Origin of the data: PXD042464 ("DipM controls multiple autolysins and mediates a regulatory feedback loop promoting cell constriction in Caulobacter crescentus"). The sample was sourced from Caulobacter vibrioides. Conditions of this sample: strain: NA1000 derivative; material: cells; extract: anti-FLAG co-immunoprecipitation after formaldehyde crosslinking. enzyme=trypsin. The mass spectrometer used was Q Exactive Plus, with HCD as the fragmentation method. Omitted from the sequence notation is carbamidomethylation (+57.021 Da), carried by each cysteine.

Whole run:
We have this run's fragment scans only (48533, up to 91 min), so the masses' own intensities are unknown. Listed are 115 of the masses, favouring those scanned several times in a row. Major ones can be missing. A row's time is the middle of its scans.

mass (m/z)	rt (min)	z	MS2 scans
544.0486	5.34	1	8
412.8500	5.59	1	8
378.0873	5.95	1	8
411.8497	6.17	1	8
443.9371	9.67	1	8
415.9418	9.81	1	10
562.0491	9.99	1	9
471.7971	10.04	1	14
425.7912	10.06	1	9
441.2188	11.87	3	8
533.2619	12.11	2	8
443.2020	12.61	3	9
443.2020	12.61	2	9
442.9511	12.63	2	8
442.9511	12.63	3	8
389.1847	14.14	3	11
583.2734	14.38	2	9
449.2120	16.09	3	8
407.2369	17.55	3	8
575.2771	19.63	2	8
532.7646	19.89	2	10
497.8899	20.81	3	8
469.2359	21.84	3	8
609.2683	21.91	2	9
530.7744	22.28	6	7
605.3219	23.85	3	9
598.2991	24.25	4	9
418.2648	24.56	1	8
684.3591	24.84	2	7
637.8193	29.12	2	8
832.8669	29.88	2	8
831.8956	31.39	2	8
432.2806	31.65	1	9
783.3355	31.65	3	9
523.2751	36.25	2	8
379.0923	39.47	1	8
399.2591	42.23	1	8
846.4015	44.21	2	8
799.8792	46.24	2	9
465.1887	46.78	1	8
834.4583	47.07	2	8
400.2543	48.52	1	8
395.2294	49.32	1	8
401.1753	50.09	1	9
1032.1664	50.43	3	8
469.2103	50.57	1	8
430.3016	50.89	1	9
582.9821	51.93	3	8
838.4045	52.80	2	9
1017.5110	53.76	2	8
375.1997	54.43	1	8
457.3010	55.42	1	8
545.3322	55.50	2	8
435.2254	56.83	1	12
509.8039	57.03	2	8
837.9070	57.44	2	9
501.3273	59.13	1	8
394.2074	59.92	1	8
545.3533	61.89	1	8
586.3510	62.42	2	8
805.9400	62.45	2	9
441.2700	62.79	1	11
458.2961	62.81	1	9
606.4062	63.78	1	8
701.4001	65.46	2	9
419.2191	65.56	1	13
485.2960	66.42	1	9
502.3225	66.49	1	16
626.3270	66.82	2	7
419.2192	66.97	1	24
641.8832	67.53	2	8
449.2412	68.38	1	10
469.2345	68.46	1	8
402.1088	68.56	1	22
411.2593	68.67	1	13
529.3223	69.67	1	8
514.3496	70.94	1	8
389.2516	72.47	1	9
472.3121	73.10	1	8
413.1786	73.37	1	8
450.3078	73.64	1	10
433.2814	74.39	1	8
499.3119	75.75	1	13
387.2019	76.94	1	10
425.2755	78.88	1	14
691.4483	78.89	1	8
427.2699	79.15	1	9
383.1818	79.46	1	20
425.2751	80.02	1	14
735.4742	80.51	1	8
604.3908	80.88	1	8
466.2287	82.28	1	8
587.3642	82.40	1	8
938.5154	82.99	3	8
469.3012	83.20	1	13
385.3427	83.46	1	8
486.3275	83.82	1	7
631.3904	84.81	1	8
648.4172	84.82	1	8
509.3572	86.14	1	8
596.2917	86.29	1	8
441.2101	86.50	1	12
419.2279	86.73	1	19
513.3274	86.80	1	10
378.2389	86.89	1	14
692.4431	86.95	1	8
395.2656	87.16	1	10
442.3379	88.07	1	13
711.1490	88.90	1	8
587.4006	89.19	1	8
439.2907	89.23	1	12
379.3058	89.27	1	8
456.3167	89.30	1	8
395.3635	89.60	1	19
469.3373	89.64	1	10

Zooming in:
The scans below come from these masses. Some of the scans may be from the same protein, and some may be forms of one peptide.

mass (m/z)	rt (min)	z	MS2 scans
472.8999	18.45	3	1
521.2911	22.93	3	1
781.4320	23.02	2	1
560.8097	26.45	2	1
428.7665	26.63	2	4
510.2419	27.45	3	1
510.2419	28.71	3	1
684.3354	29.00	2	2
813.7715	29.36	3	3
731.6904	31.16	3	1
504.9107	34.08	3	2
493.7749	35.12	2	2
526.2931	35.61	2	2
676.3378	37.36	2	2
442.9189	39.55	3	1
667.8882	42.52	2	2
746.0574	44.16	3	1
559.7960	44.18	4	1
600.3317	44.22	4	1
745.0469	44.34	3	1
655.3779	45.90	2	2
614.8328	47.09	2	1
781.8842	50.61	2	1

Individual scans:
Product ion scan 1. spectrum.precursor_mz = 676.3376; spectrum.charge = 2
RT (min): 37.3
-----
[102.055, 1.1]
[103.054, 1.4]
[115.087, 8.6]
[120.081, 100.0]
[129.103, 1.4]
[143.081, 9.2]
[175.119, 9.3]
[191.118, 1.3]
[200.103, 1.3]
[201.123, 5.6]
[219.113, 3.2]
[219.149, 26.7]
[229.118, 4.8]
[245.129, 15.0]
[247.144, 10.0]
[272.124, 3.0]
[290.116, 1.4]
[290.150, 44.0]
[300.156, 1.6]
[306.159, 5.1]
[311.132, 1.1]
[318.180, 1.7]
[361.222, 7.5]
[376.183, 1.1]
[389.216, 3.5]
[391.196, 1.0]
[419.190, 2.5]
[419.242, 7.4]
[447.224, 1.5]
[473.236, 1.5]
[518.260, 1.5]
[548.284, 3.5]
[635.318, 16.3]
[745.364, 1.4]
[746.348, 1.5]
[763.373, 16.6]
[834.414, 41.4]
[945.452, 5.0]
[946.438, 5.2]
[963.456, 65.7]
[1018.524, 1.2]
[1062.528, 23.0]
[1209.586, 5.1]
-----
Candidates:
  AAFVEAQSELMR	99%
Protein: Small ribosomal subunit protein bS20 (rpsT, B8GWW4)
Assignments: 120.081 -> imm. F; 963.456 -> y8+; 290.150 -> b3+; 834.414 -> y7+; 219.149 -> FV-CO internal; 1062.528 -> y9+; 763.373 -> y6+; 635.318 -> y5+; 247.144 -> FV internal; 175.119 -> y1+; 143.081 -> b2+; 115.087 -> a2+; 361.222 -> a4+; 419.242 -> y3+; 201.123 -> VE-CO internal; 306.159 -> y2+; 1209.586 -> y10+; 945.452 -> y8-H2O+; 229.118 -> VE internal; 389.216 -> b4+; 548.284 -> y4+; 219.113 -> AF internal; 318.180 -> AFV internal; 300.156 -> VEA internal; 746.348 -> y6-NH3+; 518.260 -> b5+; 447.224 -> AFVE internal; 745.364 -> y6-H2O+; 200.103 -> AQ internal; 191.118 -> AF-CO internal; 376.183 -> FVE internal; 102.055 -> imm. E

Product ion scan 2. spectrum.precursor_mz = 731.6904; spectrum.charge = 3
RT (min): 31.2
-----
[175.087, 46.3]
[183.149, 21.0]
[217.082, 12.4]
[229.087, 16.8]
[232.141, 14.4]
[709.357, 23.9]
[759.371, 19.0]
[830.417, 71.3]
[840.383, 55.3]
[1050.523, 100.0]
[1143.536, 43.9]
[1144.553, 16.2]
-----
Candidates:
  RPAASEFAPSEPITTENYGR	90%
Protein: Trypsin-like peptidase (CCNA_00135, A0A0H3C3U5)
Assignments: 1050.523 -> y9+; 830.417 -> b8+; 840.383 -> y7+; 1143.536 -> b11+; 759.371 -> b7+; 232.141 -> y2+; 217.082 -> SE internal

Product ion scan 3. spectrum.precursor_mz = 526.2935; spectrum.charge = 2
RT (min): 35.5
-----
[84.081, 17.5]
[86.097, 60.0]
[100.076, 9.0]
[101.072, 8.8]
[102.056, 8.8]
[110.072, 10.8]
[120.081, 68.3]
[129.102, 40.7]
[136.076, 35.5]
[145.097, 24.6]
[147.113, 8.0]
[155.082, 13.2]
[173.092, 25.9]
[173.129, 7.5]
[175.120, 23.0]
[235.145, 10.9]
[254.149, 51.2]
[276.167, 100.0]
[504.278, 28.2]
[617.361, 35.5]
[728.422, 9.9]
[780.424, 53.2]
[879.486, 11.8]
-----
Candidates:
  ATVYILDTR	99%
Protein: DUF3576 domain-containing protein (CCNA_03864, A0A0H3CEJ8)
Assignments: 276.167 -> y2+; 86.097 -> imm. L/I; 780.424 -> y6+; 254.149 -> b3-H2O+; 136.076 -> imm. Y; 617.361 -> y5+; 504.278 -> y4+; 173.092 -> b2+; 145.097 -> a2+; 175.120 -> y1+; 155.082 -> b2-H2O+; 879.486 -> y7+

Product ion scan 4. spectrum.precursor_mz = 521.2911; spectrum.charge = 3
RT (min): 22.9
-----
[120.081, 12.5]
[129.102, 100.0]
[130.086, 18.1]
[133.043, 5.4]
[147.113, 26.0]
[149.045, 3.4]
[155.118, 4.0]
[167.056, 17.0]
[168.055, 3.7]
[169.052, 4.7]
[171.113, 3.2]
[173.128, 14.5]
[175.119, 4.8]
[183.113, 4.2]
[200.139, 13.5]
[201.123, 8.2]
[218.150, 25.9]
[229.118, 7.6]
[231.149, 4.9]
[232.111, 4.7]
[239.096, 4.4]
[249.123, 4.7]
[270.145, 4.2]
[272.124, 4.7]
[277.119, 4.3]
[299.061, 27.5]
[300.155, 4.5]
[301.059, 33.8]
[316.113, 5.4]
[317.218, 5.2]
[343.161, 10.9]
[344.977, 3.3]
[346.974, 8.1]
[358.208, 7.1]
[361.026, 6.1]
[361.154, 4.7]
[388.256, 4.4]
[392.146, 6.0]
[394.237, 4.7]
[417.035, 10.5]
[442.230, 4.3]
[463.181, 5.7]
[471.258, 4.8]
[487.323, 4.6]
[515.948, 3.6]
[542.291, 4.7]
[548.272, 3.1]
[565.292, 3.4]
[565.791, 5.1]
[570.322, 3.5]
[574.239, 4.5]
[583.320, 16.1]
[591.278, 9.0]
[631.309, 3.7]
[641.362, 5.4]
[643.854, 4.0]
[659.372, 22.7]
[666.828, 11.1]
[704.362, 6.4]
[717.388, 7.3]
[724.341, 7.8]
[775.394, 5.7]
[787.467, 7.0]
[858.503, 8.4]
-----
Candidates:
  KFEDAIAKGDVAVAK	99%
Protein: Small ribosomal subunit protein bS20 (rpsT, B8GWW4)
Assignments: 129.102 -> y1-H2O+; 147.113 -> y1+; 218.150 -> y2+; 659.372 -> y7+; 130.086 -> y1-NH3+; 200.139 -> y2-H2O+; 120.081 -> imm. F; 343.161 -> GDVA internal; 591.278 -> b5+; 858.503 -> y9+; 201.123 -> y2-NH3+; 717.388 -> y14++; 787.467 -> y8+; 704.362 -> b6+; 392.146 -> FED internal; 463.181 -> FEDA internal; 775.394 -> b7+; 316.113 -> EDA internal; 641.362 -> y7-H2O+; 317.218 -> y3+; 272.124 -> GDV internal; 394.237 -> y8++; 487.323 -> y5+; 300.155 -> DAI internal; 388.256 -> y4+; 643.854 -> y13++; 570.322 -> y12-H2O++

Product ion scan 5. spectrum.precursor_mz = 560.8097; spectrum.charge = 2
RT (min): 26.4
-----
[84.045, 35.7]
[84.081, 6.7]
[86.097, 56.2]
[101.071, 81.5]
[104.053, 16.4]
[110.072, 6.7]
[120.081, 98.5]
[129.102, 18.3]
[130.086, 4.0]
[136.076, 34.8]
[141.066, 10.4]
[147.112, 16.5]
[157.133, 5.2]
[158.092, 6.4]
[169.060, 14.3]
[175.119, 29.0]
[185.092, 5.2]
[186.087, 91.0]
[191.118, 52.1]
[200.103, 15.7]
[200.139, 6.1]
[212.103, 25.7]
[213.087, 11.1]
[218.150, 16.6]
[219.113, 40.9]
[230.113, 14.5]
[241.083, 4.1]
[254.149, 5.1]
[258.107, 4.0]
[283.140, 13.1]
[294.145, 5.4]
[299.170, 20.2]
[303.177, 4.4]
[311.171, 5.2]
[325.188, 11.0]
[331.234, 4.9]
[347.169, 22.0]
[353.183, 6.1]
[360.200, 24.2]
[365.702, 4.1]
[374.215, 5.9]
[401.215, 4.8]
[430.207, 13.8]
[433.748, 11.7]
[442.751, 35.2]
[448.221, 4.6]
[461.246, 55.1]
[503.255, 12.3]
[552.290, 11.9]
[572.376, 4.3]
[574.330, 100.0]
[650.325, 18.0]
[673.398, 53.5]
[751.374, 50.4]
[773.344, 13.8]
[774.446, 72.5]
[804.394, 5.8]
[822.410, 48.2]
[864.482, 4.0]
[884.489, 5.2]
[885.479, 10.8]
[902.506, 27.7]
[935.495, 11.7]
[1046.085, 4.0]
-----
Candidates:
  FAQTVLTGGAR	99%
Protein: FeS assembly protein SufD (sufD, A0A0H3C7S9)
Assignments: 574.330 -> y6+; 120.081 -> imm. F; 101.071 -> imm. Q; 774.446 -> y8+; 86.097 -> imm. L/I; 461.246 -> y5+; 673.398 -> y7+; 191.118 -> a2+; 219.113 -> b2+; 84.045 -> imm. Q-NH3; 442.751 -> y9-H2O++; 175.119 -> y1+; 902.506 -> y9+; 212.103 -> QT-H2O internal; 360.200 -> y4+; 347.169 -> b3+; 200.103 -> AQ internal; 230.113 -> QT internal; 430.207 -> b4-H2O+; 552.290 -> precursor-NH3++; 885.479 -> y9-NH3+; 158.092 -> y1-NH3+; 884.489 -> y9-H2O+; 448.221 -> b4+; 303.177 -> y3+
Probably mixed in: ANLATFEAQR (2+), giving 186.087 -> b2+; 299.170 -> b3+; 374.215 -> y3+; 503.255 -> y4+; 650.325 -> y5+; 751.374 -> y6+; 822.410 -> y7+; 935.495 -> y8+

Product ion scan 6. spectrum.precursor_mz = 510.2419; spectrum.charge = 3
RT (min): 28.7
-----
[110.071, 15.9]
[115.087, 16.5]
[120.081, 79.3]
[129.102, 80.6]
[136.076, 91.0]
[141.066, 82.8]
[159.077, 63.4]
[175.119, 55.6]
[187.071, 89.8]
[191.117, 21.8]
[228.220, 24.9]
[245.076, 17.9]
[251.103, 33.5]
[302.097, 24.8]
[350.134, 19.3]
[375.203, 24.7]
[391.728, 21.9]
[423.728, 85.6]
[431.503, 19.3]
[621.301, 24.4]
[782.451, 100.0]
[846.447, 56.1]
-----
Candidates:
  ADDYAFPKGELM[Oxidation]R	99%
Protein: Enoyl-[acyl-carrier-protein] reductase [NADH] (fabI, A0A0H3CEH0)
Assignments: 782.451 -> y7-CH4SO+; 136.076 -> imm. Y; 187.071 -> b2+; 423.728 -> y7++; 120.081 -> imm. F; 159.077 -> a2+; 846.447 -> y7+; 175.119 -> y1+; 302.097 -> b3+; 375.203 -> y6++; 621.301 -> y5+; 391.728 -> y7-CH4SO++; 350.134 -> DYA internal

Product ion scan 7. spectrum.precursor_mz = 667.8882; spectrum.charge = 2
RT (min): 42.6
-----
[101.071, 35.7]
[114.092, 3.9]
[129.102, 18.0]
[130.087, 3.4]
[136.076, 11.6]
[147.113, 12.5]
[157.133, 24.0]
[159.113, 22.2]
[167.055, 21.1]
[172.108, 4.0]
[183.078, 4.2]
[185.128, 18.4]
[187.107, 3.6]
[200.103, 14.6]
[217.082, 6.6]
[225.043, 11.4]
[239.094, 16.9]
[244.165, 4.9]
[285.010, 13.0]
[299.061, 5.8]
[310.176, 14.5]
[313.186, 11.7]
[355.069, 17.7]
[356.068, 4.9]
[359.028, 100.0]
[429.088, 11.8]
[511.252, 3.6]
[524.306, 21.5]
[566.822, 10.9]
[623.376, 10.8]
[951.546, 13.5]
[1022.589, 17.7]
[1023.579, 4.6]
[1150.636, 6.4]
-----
Candidates:
  LAQATNLVTLYK	99%
Protein: Outer membrane efflux protein (CCNA_00849, A0A0H3C7Y7)
Assignments: 101.071 -> imm. Q; 157.133 -> a2+; 524.306 -> y4+; 185.128 -> b2+; 129.102 -> y1-H2O+; 1022.589 -> y9+; 310.176 -> y2+; 951.546 -> y8+; 147.113 -> y1+; 313.186 -> b3+; 136.076 -> imm. Y; 566.822 -> y10-H2O++; 623.376 -> y5+; 1150.636 -> y10+; 130.087 -> y1-NH3+

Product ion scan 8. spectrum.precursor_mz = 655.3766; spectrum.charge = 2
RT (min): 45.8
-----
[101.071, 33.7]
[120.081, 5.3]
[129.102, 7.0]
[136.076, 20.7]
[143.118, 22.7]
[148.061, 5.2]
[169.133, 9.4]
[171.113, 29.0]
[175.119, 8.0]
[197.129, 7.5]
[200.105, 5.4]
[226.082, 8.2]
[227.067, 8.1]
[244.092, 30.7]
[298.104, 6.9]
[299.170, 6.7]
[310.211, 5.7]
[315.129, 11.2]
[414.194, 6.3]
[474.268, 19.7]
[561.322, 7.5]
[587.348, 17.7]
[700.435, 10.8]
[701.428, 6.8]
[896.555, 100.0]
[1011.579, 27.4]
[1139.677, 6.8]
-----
Candidates:
  VAQDPVLIEIGR	99%
Protein: 2,5-diketo-D-gluconic acid reductase (CCNA_03541, A0A0H3CDD0)
Assignments: 896.555 -> y8+; 101.071 -> imm. Q; 244.092 -> QD internal; 171.113 -> b2+; 1011.579 -> y9+; 143.118 -> a2+; 474.268 -> y4+; 587.348 -> y5+; 315.129 -> AQD internal; 700.435 -> y6+; 169.133 -> PV-CO internal; 175.119 -> y1+; 197.129 -> PV internal; 561.322 -> y10-H2O++; 299.170 -> b3+; 414.194 -> b4+; 310.211 -> PVL internal; 200.105 -> AQ internal

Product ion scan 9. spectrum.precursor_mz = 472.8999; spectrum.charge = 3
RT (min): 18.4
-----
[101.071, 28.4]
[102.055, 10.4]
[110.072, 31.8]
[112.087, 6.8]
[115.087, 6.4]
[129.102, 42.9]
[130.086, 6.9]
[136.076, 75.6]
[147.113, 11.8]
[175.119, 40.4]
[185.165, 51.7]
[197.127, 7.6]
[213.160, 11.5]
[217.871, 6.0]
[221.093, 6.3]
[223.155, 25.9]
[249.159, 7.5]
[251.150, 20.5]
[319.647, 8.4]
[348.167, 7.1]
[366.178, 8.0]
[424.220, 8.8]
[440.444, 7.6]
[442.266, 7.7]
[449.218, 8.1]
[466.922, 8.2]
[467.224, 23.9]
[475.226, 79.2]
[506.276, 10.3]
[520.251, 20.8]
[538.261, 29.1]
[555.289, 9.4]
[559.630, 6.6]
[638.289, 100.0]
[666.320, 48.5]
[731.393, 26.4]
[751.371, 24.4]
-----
Candidates:
  HIDTAQIYGNER	99%
Protein: 2,5-diketo-D-gluconic acid reductase (CCNA_03541, A0A0H3CDD0)
Assignments: 638.289 -> y5+; 475.226 -> y4+; 136.076 -> imm. Y; 666.320 -> b6+; 175.119 -> y1+; 110.072 -> imm. H; 538.261 -> b5+; 101.071 -> imm. Q; 223.155 -> a2+; 751.371 -> y6+; 467.224 -> b4+; 520.251 -> b5-H2O+; 251.150 -> b2+; 102.055 -> imm. E; 319.647 -> y5++; 449.218 -> b4-H2O+; 366.178 -> b3+; 348.167 -> b3-H2O+; 112.087 -> imm. R-NH3; 221.093 -> YG internal

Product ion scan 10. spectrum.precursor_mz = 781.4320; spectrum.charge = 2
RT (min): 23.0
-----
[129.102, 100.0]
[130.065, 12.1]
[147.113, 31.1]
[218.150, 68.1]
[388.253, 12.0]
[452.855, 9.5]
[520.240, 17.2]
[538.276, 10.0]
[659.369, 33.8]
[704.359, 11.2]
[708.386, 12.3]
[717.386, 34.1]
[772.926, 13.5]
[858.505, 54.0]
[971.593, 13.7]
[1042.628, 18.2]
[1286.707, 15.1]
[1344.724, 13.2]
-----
The same neutral mass as scan 4, in a different charge state and at about the same time. Recurring here: that scan's b6+, y1+, y2+, y4+, y7+, y9+ and y14++.
Candidates:
  KFEDAIAKGDVAVAK	99%
Protein: Small ribosomal subunit protein bS20 (rpsT, B8GWW4)
Assignments: 129.102 -> y1-H2O+; 218.150 -> y2+; 858.505 -> y9+; 717.386 -> y14++; 659.369 -> y7+; 147.113 -> y1+; 1042.628 -> y11+; 520.240 -> b4+; 1286.707 -> y13+; 971.593 -> y10+; 772.926 -> precursor-NH3++; 1344.724 -> b13+; 708.386 -> b14++; 388.253 -> y4+; 704.359 -> b6+; 538.276 -> b10++

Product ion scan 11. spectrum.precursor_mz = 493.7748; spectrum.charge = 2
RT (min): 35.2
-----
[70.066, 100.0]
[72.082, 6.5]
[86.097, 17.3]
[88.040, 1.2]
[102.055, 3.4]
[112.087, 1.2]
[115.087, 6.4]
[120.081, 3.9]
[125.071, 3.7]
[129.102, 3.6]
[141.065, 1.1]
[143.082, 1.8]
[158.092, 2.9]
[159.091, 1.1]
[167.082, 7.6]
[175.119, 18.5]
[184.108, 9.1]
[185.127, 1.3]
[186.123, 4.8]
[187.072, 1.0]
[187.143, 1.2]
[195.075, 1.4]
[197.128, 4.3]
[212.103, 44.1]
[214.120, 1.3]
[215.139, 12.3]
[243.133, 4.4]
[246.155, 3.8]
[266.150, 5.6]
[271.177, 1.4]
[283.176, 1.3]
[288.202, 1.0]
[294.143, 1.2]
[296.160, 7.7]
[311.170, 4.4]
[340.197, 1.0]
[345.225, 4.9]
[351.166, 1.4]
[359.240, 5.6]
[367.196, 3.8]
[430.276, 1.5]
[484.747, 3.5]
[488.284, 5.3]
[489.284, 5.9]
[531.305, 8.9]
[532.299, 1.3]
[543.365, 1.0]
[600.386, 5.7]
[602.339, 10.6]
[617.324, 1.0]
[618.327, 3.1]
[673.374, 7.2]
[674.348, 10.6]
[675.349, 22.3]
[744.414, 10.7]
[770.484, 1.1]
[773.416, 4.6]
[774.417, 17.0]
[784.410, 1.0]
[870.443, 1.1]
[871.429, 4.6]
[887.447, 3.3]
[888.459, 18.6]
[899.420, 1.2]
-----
Candidates:
  ELAAAWVAR	99%
Protein: FeS assembly protein SufD (sufD, A0A0H3C7S9)
Assignments: 175.119 -> y1+; 86.097 -> imm. L/I; 215.139 -> a2+; 744.414 -> y7+; 602.339 -> y5+; 531.305 -> y4+; 296.160 -> b3-H2O+; 673.374 -> y6+; 72.082 -> imm. V; 345.225 -> y3+; 243.133 -> b2+; 367.196 -> b4-H2O+; 246.155 -> y2+; 102.055 -> a1+; 158.092 -> y1-NH3+; 214.120 -> AAA internal; 112.087 -> imm. R-NH3; 159.091 -> imm. W

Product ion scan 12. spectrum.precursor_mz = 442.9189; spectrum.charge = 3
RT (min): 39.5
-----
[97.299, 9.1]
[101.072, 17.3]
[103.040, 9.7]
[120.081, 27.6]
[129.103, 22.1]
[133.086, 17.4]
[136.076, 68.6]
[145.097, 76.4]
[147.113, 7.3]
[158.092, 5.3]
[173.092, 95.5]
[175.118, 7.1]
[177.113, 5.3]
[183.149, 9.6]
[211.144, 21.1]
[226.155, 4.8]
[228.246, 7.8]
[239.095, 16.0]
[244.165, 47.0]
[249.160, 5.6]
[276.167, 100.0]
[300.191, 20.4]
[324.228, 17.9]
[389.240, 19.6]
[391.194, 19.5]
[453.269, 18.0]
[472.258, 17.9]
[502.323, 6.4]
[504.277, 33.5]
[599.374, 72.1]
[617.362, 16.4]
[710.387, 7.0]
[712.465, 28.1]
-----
Compared with scan 3, this peptide measures about 275.16 Da heavier. Shared peaks include that scan's y1+, y4+ and y5+.
Candidates:
  FKATVYILDTR	99%
Protein: DUF3576 domain-containing protein (CCNA_03864, A0A0H3CEJ8)
Assignments: 276.167 -> b2+; 136.076 -> imm. Y; 504.277 -> y4+; 120.081 -> imm. F; 391.194 -> y3+; 617.362 -> y5+; 175.118 -> y1+; 710.387 -> b6+; 158.092 -> y1-NH3+

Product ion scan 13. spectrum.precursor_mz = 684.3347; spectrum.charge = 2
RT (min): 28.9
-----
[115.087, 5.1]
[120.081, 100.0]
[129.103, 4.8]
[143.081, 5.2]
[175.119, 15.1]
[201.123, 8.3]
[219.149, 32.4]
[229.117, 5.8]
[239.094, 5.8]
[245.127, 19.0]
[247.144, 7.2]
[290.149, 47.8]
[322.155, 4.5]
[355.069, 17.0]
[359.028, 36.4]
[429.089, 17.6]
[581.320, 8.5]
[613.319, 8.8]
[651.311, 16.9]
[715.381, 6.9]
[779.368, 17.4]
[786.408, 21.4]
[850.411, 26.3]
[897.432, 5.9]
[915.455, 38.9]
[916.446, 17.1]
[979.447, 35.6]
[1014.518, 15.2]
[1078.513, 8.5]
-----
Against scan 1, the neutral mass is about 15.99 Da heavier. Shared peaks include scan 1's b2+, b3+ and y1+. Shifted by that mass: scan 1's y2+ to 322.155, y5+ to 651.311, y6+ to 779.368, y7+ to 850.411, y8+ to 979.447.
Candidates:
  AAFVEAQSELM[Oxidation]R	99%
Protein: Small ribosomal subunit protein bS20 (rpsT, B8GWW4)
Assignments: 120.081 -> imm. F; 290.149 -> b3+; 915.455 -> y8-CH4SO+; 979.447 -> y8+; 219.149 -> FV-CO internal; 850.411 -> y7+; 786.408 -> y7-CH4SO+; 779.368 -> y6+; 651.311 -> y5+; 1014.518 -> y9-CH4SO+; 175.119 -> y1+; 1078.513 -> y9+; 201.123 -> VE-CO internal; 247.144 -> FV internal; 229.117 -> VE internal; 143.081 -> b2+; 115.087 -> a2+; 322.155 -> y2+

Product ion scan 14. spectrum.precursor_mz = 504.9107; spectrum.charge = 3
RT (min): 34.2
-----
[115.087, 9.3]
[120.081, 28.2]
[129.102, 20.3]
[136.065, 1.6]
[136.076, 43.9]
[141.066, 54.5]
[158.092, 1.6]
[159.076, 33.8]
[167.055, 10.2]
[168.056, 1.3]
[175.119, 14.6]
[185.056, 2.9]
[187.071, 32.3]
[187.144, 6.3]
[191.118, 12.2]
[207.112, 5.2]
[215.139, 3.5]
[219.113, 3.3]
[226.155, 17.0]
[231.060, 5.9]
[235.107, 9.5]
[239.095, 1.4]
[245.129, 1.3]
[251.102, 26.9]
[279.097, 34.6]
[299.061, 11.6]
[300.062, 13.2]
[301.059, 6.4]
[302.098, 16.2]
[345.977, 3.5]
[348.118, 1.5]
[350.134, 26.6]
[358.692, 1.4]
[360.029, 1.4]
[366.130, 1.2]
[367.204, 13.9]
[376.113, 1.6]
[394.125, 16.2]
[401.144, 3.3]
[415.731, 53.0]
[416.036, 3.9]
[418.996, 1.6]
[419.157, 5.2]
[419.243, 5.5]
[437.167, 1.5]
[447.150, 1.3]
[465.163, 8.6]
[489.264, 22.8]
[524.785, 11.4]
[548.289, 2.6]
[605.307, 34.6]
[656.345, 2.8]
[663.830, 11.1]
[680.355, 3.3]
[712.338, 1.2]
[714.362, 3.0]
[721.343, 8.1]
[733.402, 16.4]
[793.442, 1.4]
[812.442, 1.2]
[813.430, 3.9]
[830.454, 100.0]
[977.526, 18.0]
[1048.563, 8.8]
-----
Compared with scan 6, the neutral mass is about 15.99 Da lighter. The peaks in common include that scan's b2+, b3+ and y1+. Shifted by that mass, divided by the ion's charge: scan 6's y5+ to 605.307, y6++ to 367.204, y7+ to 830.454, y7++ to 415.731.
Candidates:
  ADDYAFPKGELMR	99%
Protein: Enoyl-[acyl-carrier-protein] reductase [NADH] (fabI, A0A0H3CEH0)
Assignments: 830.454 -> y7+; 415.731 -> y7++; 136.076 -> imm. Y; 279.097 -> DY internal; 605.307 -> y5+; 159.076 -> a2+; 187.071 -> b2+; 120.081 -> imm. F; 251.102 -> DY-CO internal; 350.134 -> DYA internal; 489.264 -> y8++; 977.526 -> y8+; 226.155 -> PK internal; 733.402 -> y6+; 302.098 -> b3+; 394.125 -> DDY internal; 175.119 -> y1+; 367.204 -> y6++; 191.118 -> AF-CO internal; 524.785 -> y9++; 663.830 -> y11++; 235.107 -> YA internal; 1048.563 -> y9+; 465.163 -> b4+; 721.343 -> y12++; 231.060 -> DD internal; 419.243 -> y3+; 207.112 -> YA-CO internal; 813.430 -> y7-NH3+; 219.113 -> AF internal; 656.345 -> PKGELM internal; 548.289 -> y4+; 158.092 -> y1-NH3+; 437.167 -> a4+; 358.692 -> y6-NH3++; 447.150 -> b4-H2O+; 245.129 -> FP internal; 812.442 -> y7-H2O+; 712.338 -> y12-H2O++

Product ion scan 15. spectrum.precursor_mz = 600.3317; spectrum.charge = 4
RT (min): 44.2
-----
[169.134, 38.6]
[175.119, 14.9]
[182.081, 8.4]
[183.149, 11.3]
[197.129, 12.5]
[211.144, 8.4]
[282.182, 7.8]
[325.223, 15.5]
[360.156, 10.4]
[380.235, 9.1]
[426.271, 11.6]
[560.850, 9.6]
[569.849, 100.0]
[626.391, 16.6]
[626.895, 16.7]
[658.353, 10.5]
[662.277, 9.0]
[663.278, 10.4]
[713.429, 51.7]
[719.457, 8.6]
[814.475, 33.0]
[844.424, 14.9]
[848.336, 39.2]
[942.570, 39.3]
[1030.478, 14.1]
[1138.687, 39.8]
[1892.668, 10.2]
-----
Candidates:
  PFDSTNADLSVIPVKTPAELKR	90%
Protein: Bacterial ceramide synthase (bcerS, A0A0H3C8X0)
Assignments: 569.849 -> y10++; 713.429 -> y6+; 1138.687 -> y10+; 942.570 -> y8+; 848.336 -> b8+; 169.134 -> PV-CO internal; 814.475 -> y7+; 626.895 -> y11++ M+1; 626.391 -> y11++; 325.223 -> PVK internal; 175.119 -> y1+; 197.129 -> PV internal; 426.271 -> PVKT internal; 183.149 -> IP-CO internal; 360.156 -> b3+; 560.850 -> y10-H2O++; 380.235 -> y10+++; 662.277 -> b6+; 211.144 -> IP internal

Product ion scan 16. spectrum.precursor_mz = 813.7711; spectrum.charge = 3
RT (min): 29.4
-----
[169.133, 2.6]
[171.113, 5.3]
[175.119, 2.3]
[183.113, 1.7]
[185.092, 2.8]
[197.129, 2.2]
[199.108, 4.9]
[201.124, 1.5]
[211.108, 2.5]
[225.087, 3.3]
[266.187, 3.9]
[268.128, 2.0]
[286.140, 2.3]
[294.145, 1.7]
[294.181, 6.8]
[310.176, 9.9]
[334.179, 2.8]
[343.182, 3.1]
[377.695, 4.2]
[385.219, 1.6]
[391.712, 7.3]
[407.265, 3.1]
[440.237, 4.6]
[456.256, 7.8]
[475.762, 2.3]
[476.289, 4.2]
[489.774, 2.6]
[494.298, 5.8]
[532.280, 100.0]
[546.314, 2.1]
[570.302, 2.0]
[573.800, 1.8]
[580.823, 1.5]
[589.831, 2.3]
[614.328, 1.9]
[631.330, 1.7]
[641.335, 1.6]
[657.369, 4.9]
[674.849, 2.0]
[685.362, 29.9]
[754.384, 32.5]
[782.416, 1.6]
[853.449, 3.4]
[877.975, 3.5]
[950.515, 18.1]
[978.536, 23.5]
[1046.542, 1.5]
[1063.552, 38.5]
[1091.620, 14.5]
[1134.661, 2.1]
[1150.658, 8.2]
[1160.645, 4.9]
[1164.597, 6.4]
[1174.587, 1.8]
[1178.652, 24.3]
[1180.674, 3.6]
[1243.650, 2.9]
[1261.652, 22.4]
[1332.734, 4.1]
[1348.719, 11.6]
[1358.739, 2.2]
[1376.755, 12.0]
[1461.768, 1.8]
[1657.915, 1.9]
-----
Candidates: no reliable match

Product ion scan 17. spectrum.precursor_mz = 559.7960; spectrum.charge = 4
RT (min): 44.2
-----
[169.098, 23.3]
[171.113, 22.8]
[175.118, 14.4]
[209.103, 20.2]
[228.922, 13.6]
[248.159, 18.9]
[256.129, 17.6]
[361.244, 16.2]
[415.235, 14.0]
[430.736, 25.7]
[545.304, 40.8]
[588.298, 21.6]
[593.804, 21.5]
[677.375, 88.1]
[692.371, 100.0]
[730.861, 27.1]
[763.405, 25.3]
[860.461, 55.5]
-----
Candidates:
  HADLTSVVTHGGLDGVTSQLTK	90%
Protein: FeS assembly protein SufD (sufD, A0A0H3C7S9)
Assignments: 677.375 -> y6+; 730.861 -> b15++; 588.298 -> b12++; 209.103 -> b2+; 248.159 -> y2+; 361.244 -> y3+

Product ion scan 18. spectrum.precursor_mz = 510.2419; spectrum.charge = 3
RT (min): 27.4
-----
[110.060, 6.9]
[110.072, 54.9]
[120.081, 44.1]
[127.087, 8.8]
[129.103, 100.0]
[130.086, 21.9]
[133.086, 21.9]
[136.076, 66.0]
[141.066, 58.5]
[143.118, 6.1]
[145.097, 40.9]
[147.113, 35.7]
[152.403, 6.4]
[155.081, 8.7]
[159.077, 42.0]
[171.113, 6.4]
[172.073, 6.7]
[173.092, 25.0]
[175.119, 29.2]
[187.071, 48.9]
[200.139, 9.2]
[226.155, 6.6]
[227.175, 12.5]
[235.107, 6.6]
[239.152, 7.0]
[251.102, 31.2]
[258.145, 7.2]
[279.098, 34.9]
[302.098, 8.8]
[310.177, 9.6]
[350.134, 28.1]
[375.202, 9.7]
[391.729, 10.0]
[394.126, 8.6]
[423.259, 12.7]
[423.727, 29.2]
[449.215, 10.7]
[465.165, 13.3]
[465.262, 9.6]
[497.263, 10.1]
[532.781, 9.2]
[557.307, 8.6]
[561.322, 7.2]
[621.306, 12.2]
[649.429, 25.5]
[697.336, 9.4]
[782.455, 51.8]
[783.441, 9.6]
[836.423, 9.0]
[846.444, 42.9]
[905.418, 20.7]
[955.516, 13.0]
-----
The same precursor as scan 6. The peaks in common include scan 6's b2+, b3+, y1+, y5+, y6++, y7+ and y7++.
Candidates:
  ADDYAFPKGELM[Oxidation]R	99%
Protein: Enoyl-[acyl-carrier-protein] reductase [NADH] (fabI, A0A0H3CEH0)
Assignments: 136.076 -> imm. Y; 782.455 -> y7-CH4SO+; 187.071 -> b2+; 120.081 -> imm. F; 846.444 -> y7+; 159.077 -> a2+; 175.119 -> y1+; 423.727 -> y7++; 350.134 -> DYA internal; 465.165 -> b4+; 621.306 -> y5+; 497.263 -> y8++; 391.729 -> y7-CH4SO++; 375.202 -> y6++; 465.262 -> y8-CH4SO++; 532.781 -> y9++; 302.098 -> b3+; 394.126 -> DDY internal; 557.307 -> y5-CH4SO+

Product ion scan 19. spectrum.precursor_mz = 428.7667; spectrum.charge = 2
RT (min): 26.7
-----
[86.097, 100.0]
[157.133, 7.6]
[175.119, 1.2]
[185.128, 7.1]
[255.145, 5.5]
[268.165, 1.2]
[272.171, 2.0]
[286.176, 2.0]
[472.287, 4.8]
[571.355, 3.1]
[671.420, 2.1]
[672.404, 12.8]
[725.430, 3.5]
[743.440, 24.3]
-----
Candidates:
  LASIAP[Oxidation]LR	70%
Protein: MuttS related protein (CCNA_03855, A0A0H3CCN6), if the peptide is right
Assignments: 86.097 -> imm. L/I; 743.440 -> y7+; 672.404 -> y6+; 157.133 -> a2+; 185.128 -> b2+; 472.287 -> y4+; 725.430 -> y7-H2O+; 175.119 -> y1+

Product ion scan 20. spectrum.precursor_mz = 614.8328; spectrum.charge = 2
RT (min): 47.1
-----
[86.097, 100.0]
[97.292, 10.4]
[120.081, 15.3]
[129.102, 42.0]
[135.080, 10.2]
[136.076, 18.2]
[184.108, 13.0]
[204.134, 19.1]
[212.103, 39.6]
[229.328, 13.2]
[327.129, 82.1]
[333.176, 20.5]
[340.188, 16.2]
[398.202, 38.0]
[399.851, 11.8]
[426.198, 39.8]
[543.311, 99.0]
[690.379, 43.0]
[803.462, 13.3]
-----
Candidates:
  PNDVIFPLEGK	99%
Protein: GDP-L-fucose synthase (fcl, A0A0H3C5H3)
Assignments: 86.097 -> imm. L/I; 543.311 -> y5+; 327.129 -> b3+; 690.379 -> y6+; 129.102 -> y1-H2O+; 426.198 -> b4+; 212.103 -> b2+; 398.202 -> a4+; 333.176 -> y3+; 204.134 -> y2+; 340.188 -> PLE internal; 120.081 -> imm. F; 803.462 -> y7+; 184.108 -> a2+

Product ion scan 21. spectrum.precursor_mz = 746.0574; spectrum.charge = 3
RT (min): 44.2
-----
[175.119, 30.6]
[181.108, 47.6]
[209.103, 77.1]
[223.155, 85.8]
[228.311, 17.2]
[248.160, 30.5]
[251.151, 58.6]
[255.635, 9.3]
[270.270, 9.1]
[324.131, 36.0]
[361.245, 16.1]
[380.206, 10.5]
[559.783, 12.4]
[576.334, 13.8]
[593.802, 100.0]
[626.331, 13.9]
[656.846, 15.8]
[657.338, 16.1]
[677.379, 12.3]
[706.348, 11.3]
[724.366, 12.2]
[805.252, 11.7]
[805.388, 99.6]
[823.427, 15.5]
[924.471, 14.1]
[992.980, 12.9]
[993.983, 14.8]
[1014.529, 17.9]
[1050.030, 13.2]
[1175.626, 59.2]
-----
Same neutral mass as scan 17, at another charge and at about the same time. The peaks in common include scan 17's b2+, y2+, y3+ and y6+.
Candidates:
  HADLTSVVTHGGLDGVTSQLTK	99%
Protein: FeS assembly protein SufD (sufD, A0A0H3C7S9)
Assignments: 209.103 -> b2+; 1175.626 -> y12+; 181.108 -> a2+; 324.131 -> b3+; 248.160 -> y2+; 1014.529 -> y20++; 361.245 -> y3+; 656.846 -> y13++; 823.427 -> b8+; 924.471 -> b9+; 576.334 -> y5+; 559.783 -> b11++; 677.379 -> y6+; 724.366 -> b7+; 706.348 -> b7-H2O+

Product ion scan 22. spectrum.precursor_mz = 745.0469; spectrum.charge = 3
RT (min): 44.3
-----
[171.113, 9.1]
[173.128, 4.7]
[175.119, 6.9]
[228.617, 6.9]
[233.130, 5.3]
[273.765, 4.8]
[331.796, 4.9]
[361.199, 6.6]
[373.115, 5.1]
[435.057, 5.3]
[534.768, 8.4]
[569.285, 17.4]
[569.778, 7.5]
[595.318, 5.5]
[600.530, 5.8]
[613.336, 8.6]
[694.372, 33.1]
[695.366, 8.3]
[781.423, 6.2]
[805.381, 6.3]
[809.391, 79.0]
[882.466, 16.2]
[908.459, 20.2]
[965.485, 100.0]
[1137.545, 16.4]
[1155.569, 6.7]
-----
Candidates:
  LGGGEKAPATEGSIGVN[Deamidated]GYLWR	99%
Protein: DUF3576 domain-containing protein (CCNA_03864, A0A0H3CEJ8)
Assignments: 965.485 -> y8+; 809.391 -> y6+; 694.372 -> y5+; 908.459 -> y7+; 569.285 -> b13-H2O++; 1137.545 -> b13-H2O+; 882.466 -> b10+; 171.113 -> b2+; 613.336 -> b7+; 534.768 -> b12++; 569.778 -> b13-NH3++; 175.119 -> y1+; 1155.569 -> b13+; 361.199 -> y2+; 781.423 -> b9+; 595.318 -> b7-H2O+

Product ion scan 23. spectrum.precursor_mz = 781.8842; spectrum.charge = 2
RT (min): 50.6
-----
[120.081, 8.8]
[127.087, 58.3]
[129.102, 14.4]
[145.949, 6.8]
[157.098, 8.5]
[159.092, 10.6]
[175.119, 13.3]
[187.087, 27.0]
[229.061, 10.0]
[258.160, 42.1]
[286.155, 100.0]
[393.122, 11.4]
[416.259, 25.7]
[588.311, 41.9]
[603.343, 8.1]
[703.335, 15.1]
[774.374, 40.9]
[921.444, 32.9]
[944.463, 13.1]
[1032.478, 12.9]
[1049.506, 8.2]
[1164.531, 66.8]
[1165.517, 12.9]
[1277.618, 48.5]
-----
Candidates:
  VWIDQFADGDLQR	99%
Protein: 2,5-diketo-D-gluconic acid reductase (CCNA_03541, A0A0H3CDD0)
Assignments: 286.155 -> b2+; 1164.531 -> y10+; 1277.618 -> y11+; 258.160 -> a2+; 588.311 -> y5+; 774.374 -> y7+; 921.444 -> y8+; 416.259 -> y3+; 703.335 -> y6+; 175.119 -> y1+; 1032.478 -> b9+; 159.092 -> imm. W; 120.081 -> imm. F; 1049.506 -> y9+

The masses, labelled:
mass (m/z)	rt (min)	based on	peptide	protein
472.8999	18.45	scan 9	HIDTAQIYGNER	2,5-diketo-D-gluconic acid reductase (A0A0H3CDD0)
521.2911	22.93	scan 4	KFEDAIAKGDVAVAK	rpsT
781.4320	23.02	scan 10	KFEDAIAKGDVAVAK	rpsT
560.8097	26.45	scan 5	FAQTVLTGGAR	sufD
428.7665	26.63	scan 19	LASIAP[Oxidation]LR (uncertain)	MuttS related protein (A0A0H3CCN6), if the peptide is right
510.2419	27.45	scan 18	ADDYAFPKGELM[Oxidation]R	fabI
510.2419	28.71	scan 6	ADDYAFPKGELM[Oxidation]R	fabI
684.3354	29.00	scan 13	AAFVEAQSELM[Oxidation]R	rpsT
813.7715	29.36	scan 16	not assigned	-
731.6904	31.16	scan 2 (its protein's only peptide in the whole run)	RPAASEFAPSEPITTENYGR	Trypsin-like peptidase (A0A0H3C3U5) (rests on one peptide)
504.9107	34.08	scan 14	ADDYAFPKGELMR	fabI
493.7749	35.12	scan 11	ELAAAWVAR	sufD
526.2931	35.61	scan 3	ATVYILDTR	DUF3576 domain-containing protein (A0A0H3CEJ8)
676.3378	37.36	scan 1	AAFVEAQSELMR	rpsT
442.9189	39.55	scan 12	FKATVYILDTR	DUF3576 domain-containing protein (A0A0H3CEJ8)
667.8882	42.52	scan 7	LAQATNLVTLYK	Outer membrane efflux protein (A0A0H3C7Y7)
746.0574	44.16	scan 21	HADLTSVVTHGGLDGVTSQLTK	sufD
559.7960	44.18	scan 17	HADLTSVVTHGGLDGVTSQLTK	sufD
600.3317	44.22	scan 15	PFDSTNADLSVIPVKTPAELKR	bcerS
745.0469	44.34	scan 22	LGGGEKAPATEGSIGVN[Deamidated]GYLWR	DUF3576 domain-containing protein (A0A0H3CEJ8)
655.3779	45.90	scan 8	VAQDPVLIEIGR	2,5-diketo-D-gluconic acid reductase (A0A0H3CDD0)
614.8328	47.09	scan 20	PNDVIFPLEGK	fcl
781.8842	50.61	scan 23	VWIDQFADGDLQR	2,5-diketo-D-gluconic acid reductase (A0A0H3CDD0)

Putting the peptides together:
- Scans 1, 4, 10 and 13: 2 peptides of Small ribosomal subunit protein bS20 (rpsT, B8GWW4). These scans cover residues 34-60 of its 91 residues.
- Scans 3, 12 and 22: 3 peptides of DUF3576 domain-containing protein (CCNA_03864, A0A0H3CEJ8). These scans cover residues 56-77 and 113-123 of its 175 residues.
- Scans 5, 11, 17 and 21: 3 peptides of FeS assembly protein SufD (sufD, A0A0H3C7S9). These scans cover residues 161-171, 201-222 and 328-336 of its 342 residues.
- Scans 8, 9 and 23: 3 peptides of 2,5-diketo-D-gluconic acid reductase (CCNA_03541, A0A0H3CDD0). These scans cover residues 44-55, 77-89 and 195-206 of its 279 residues.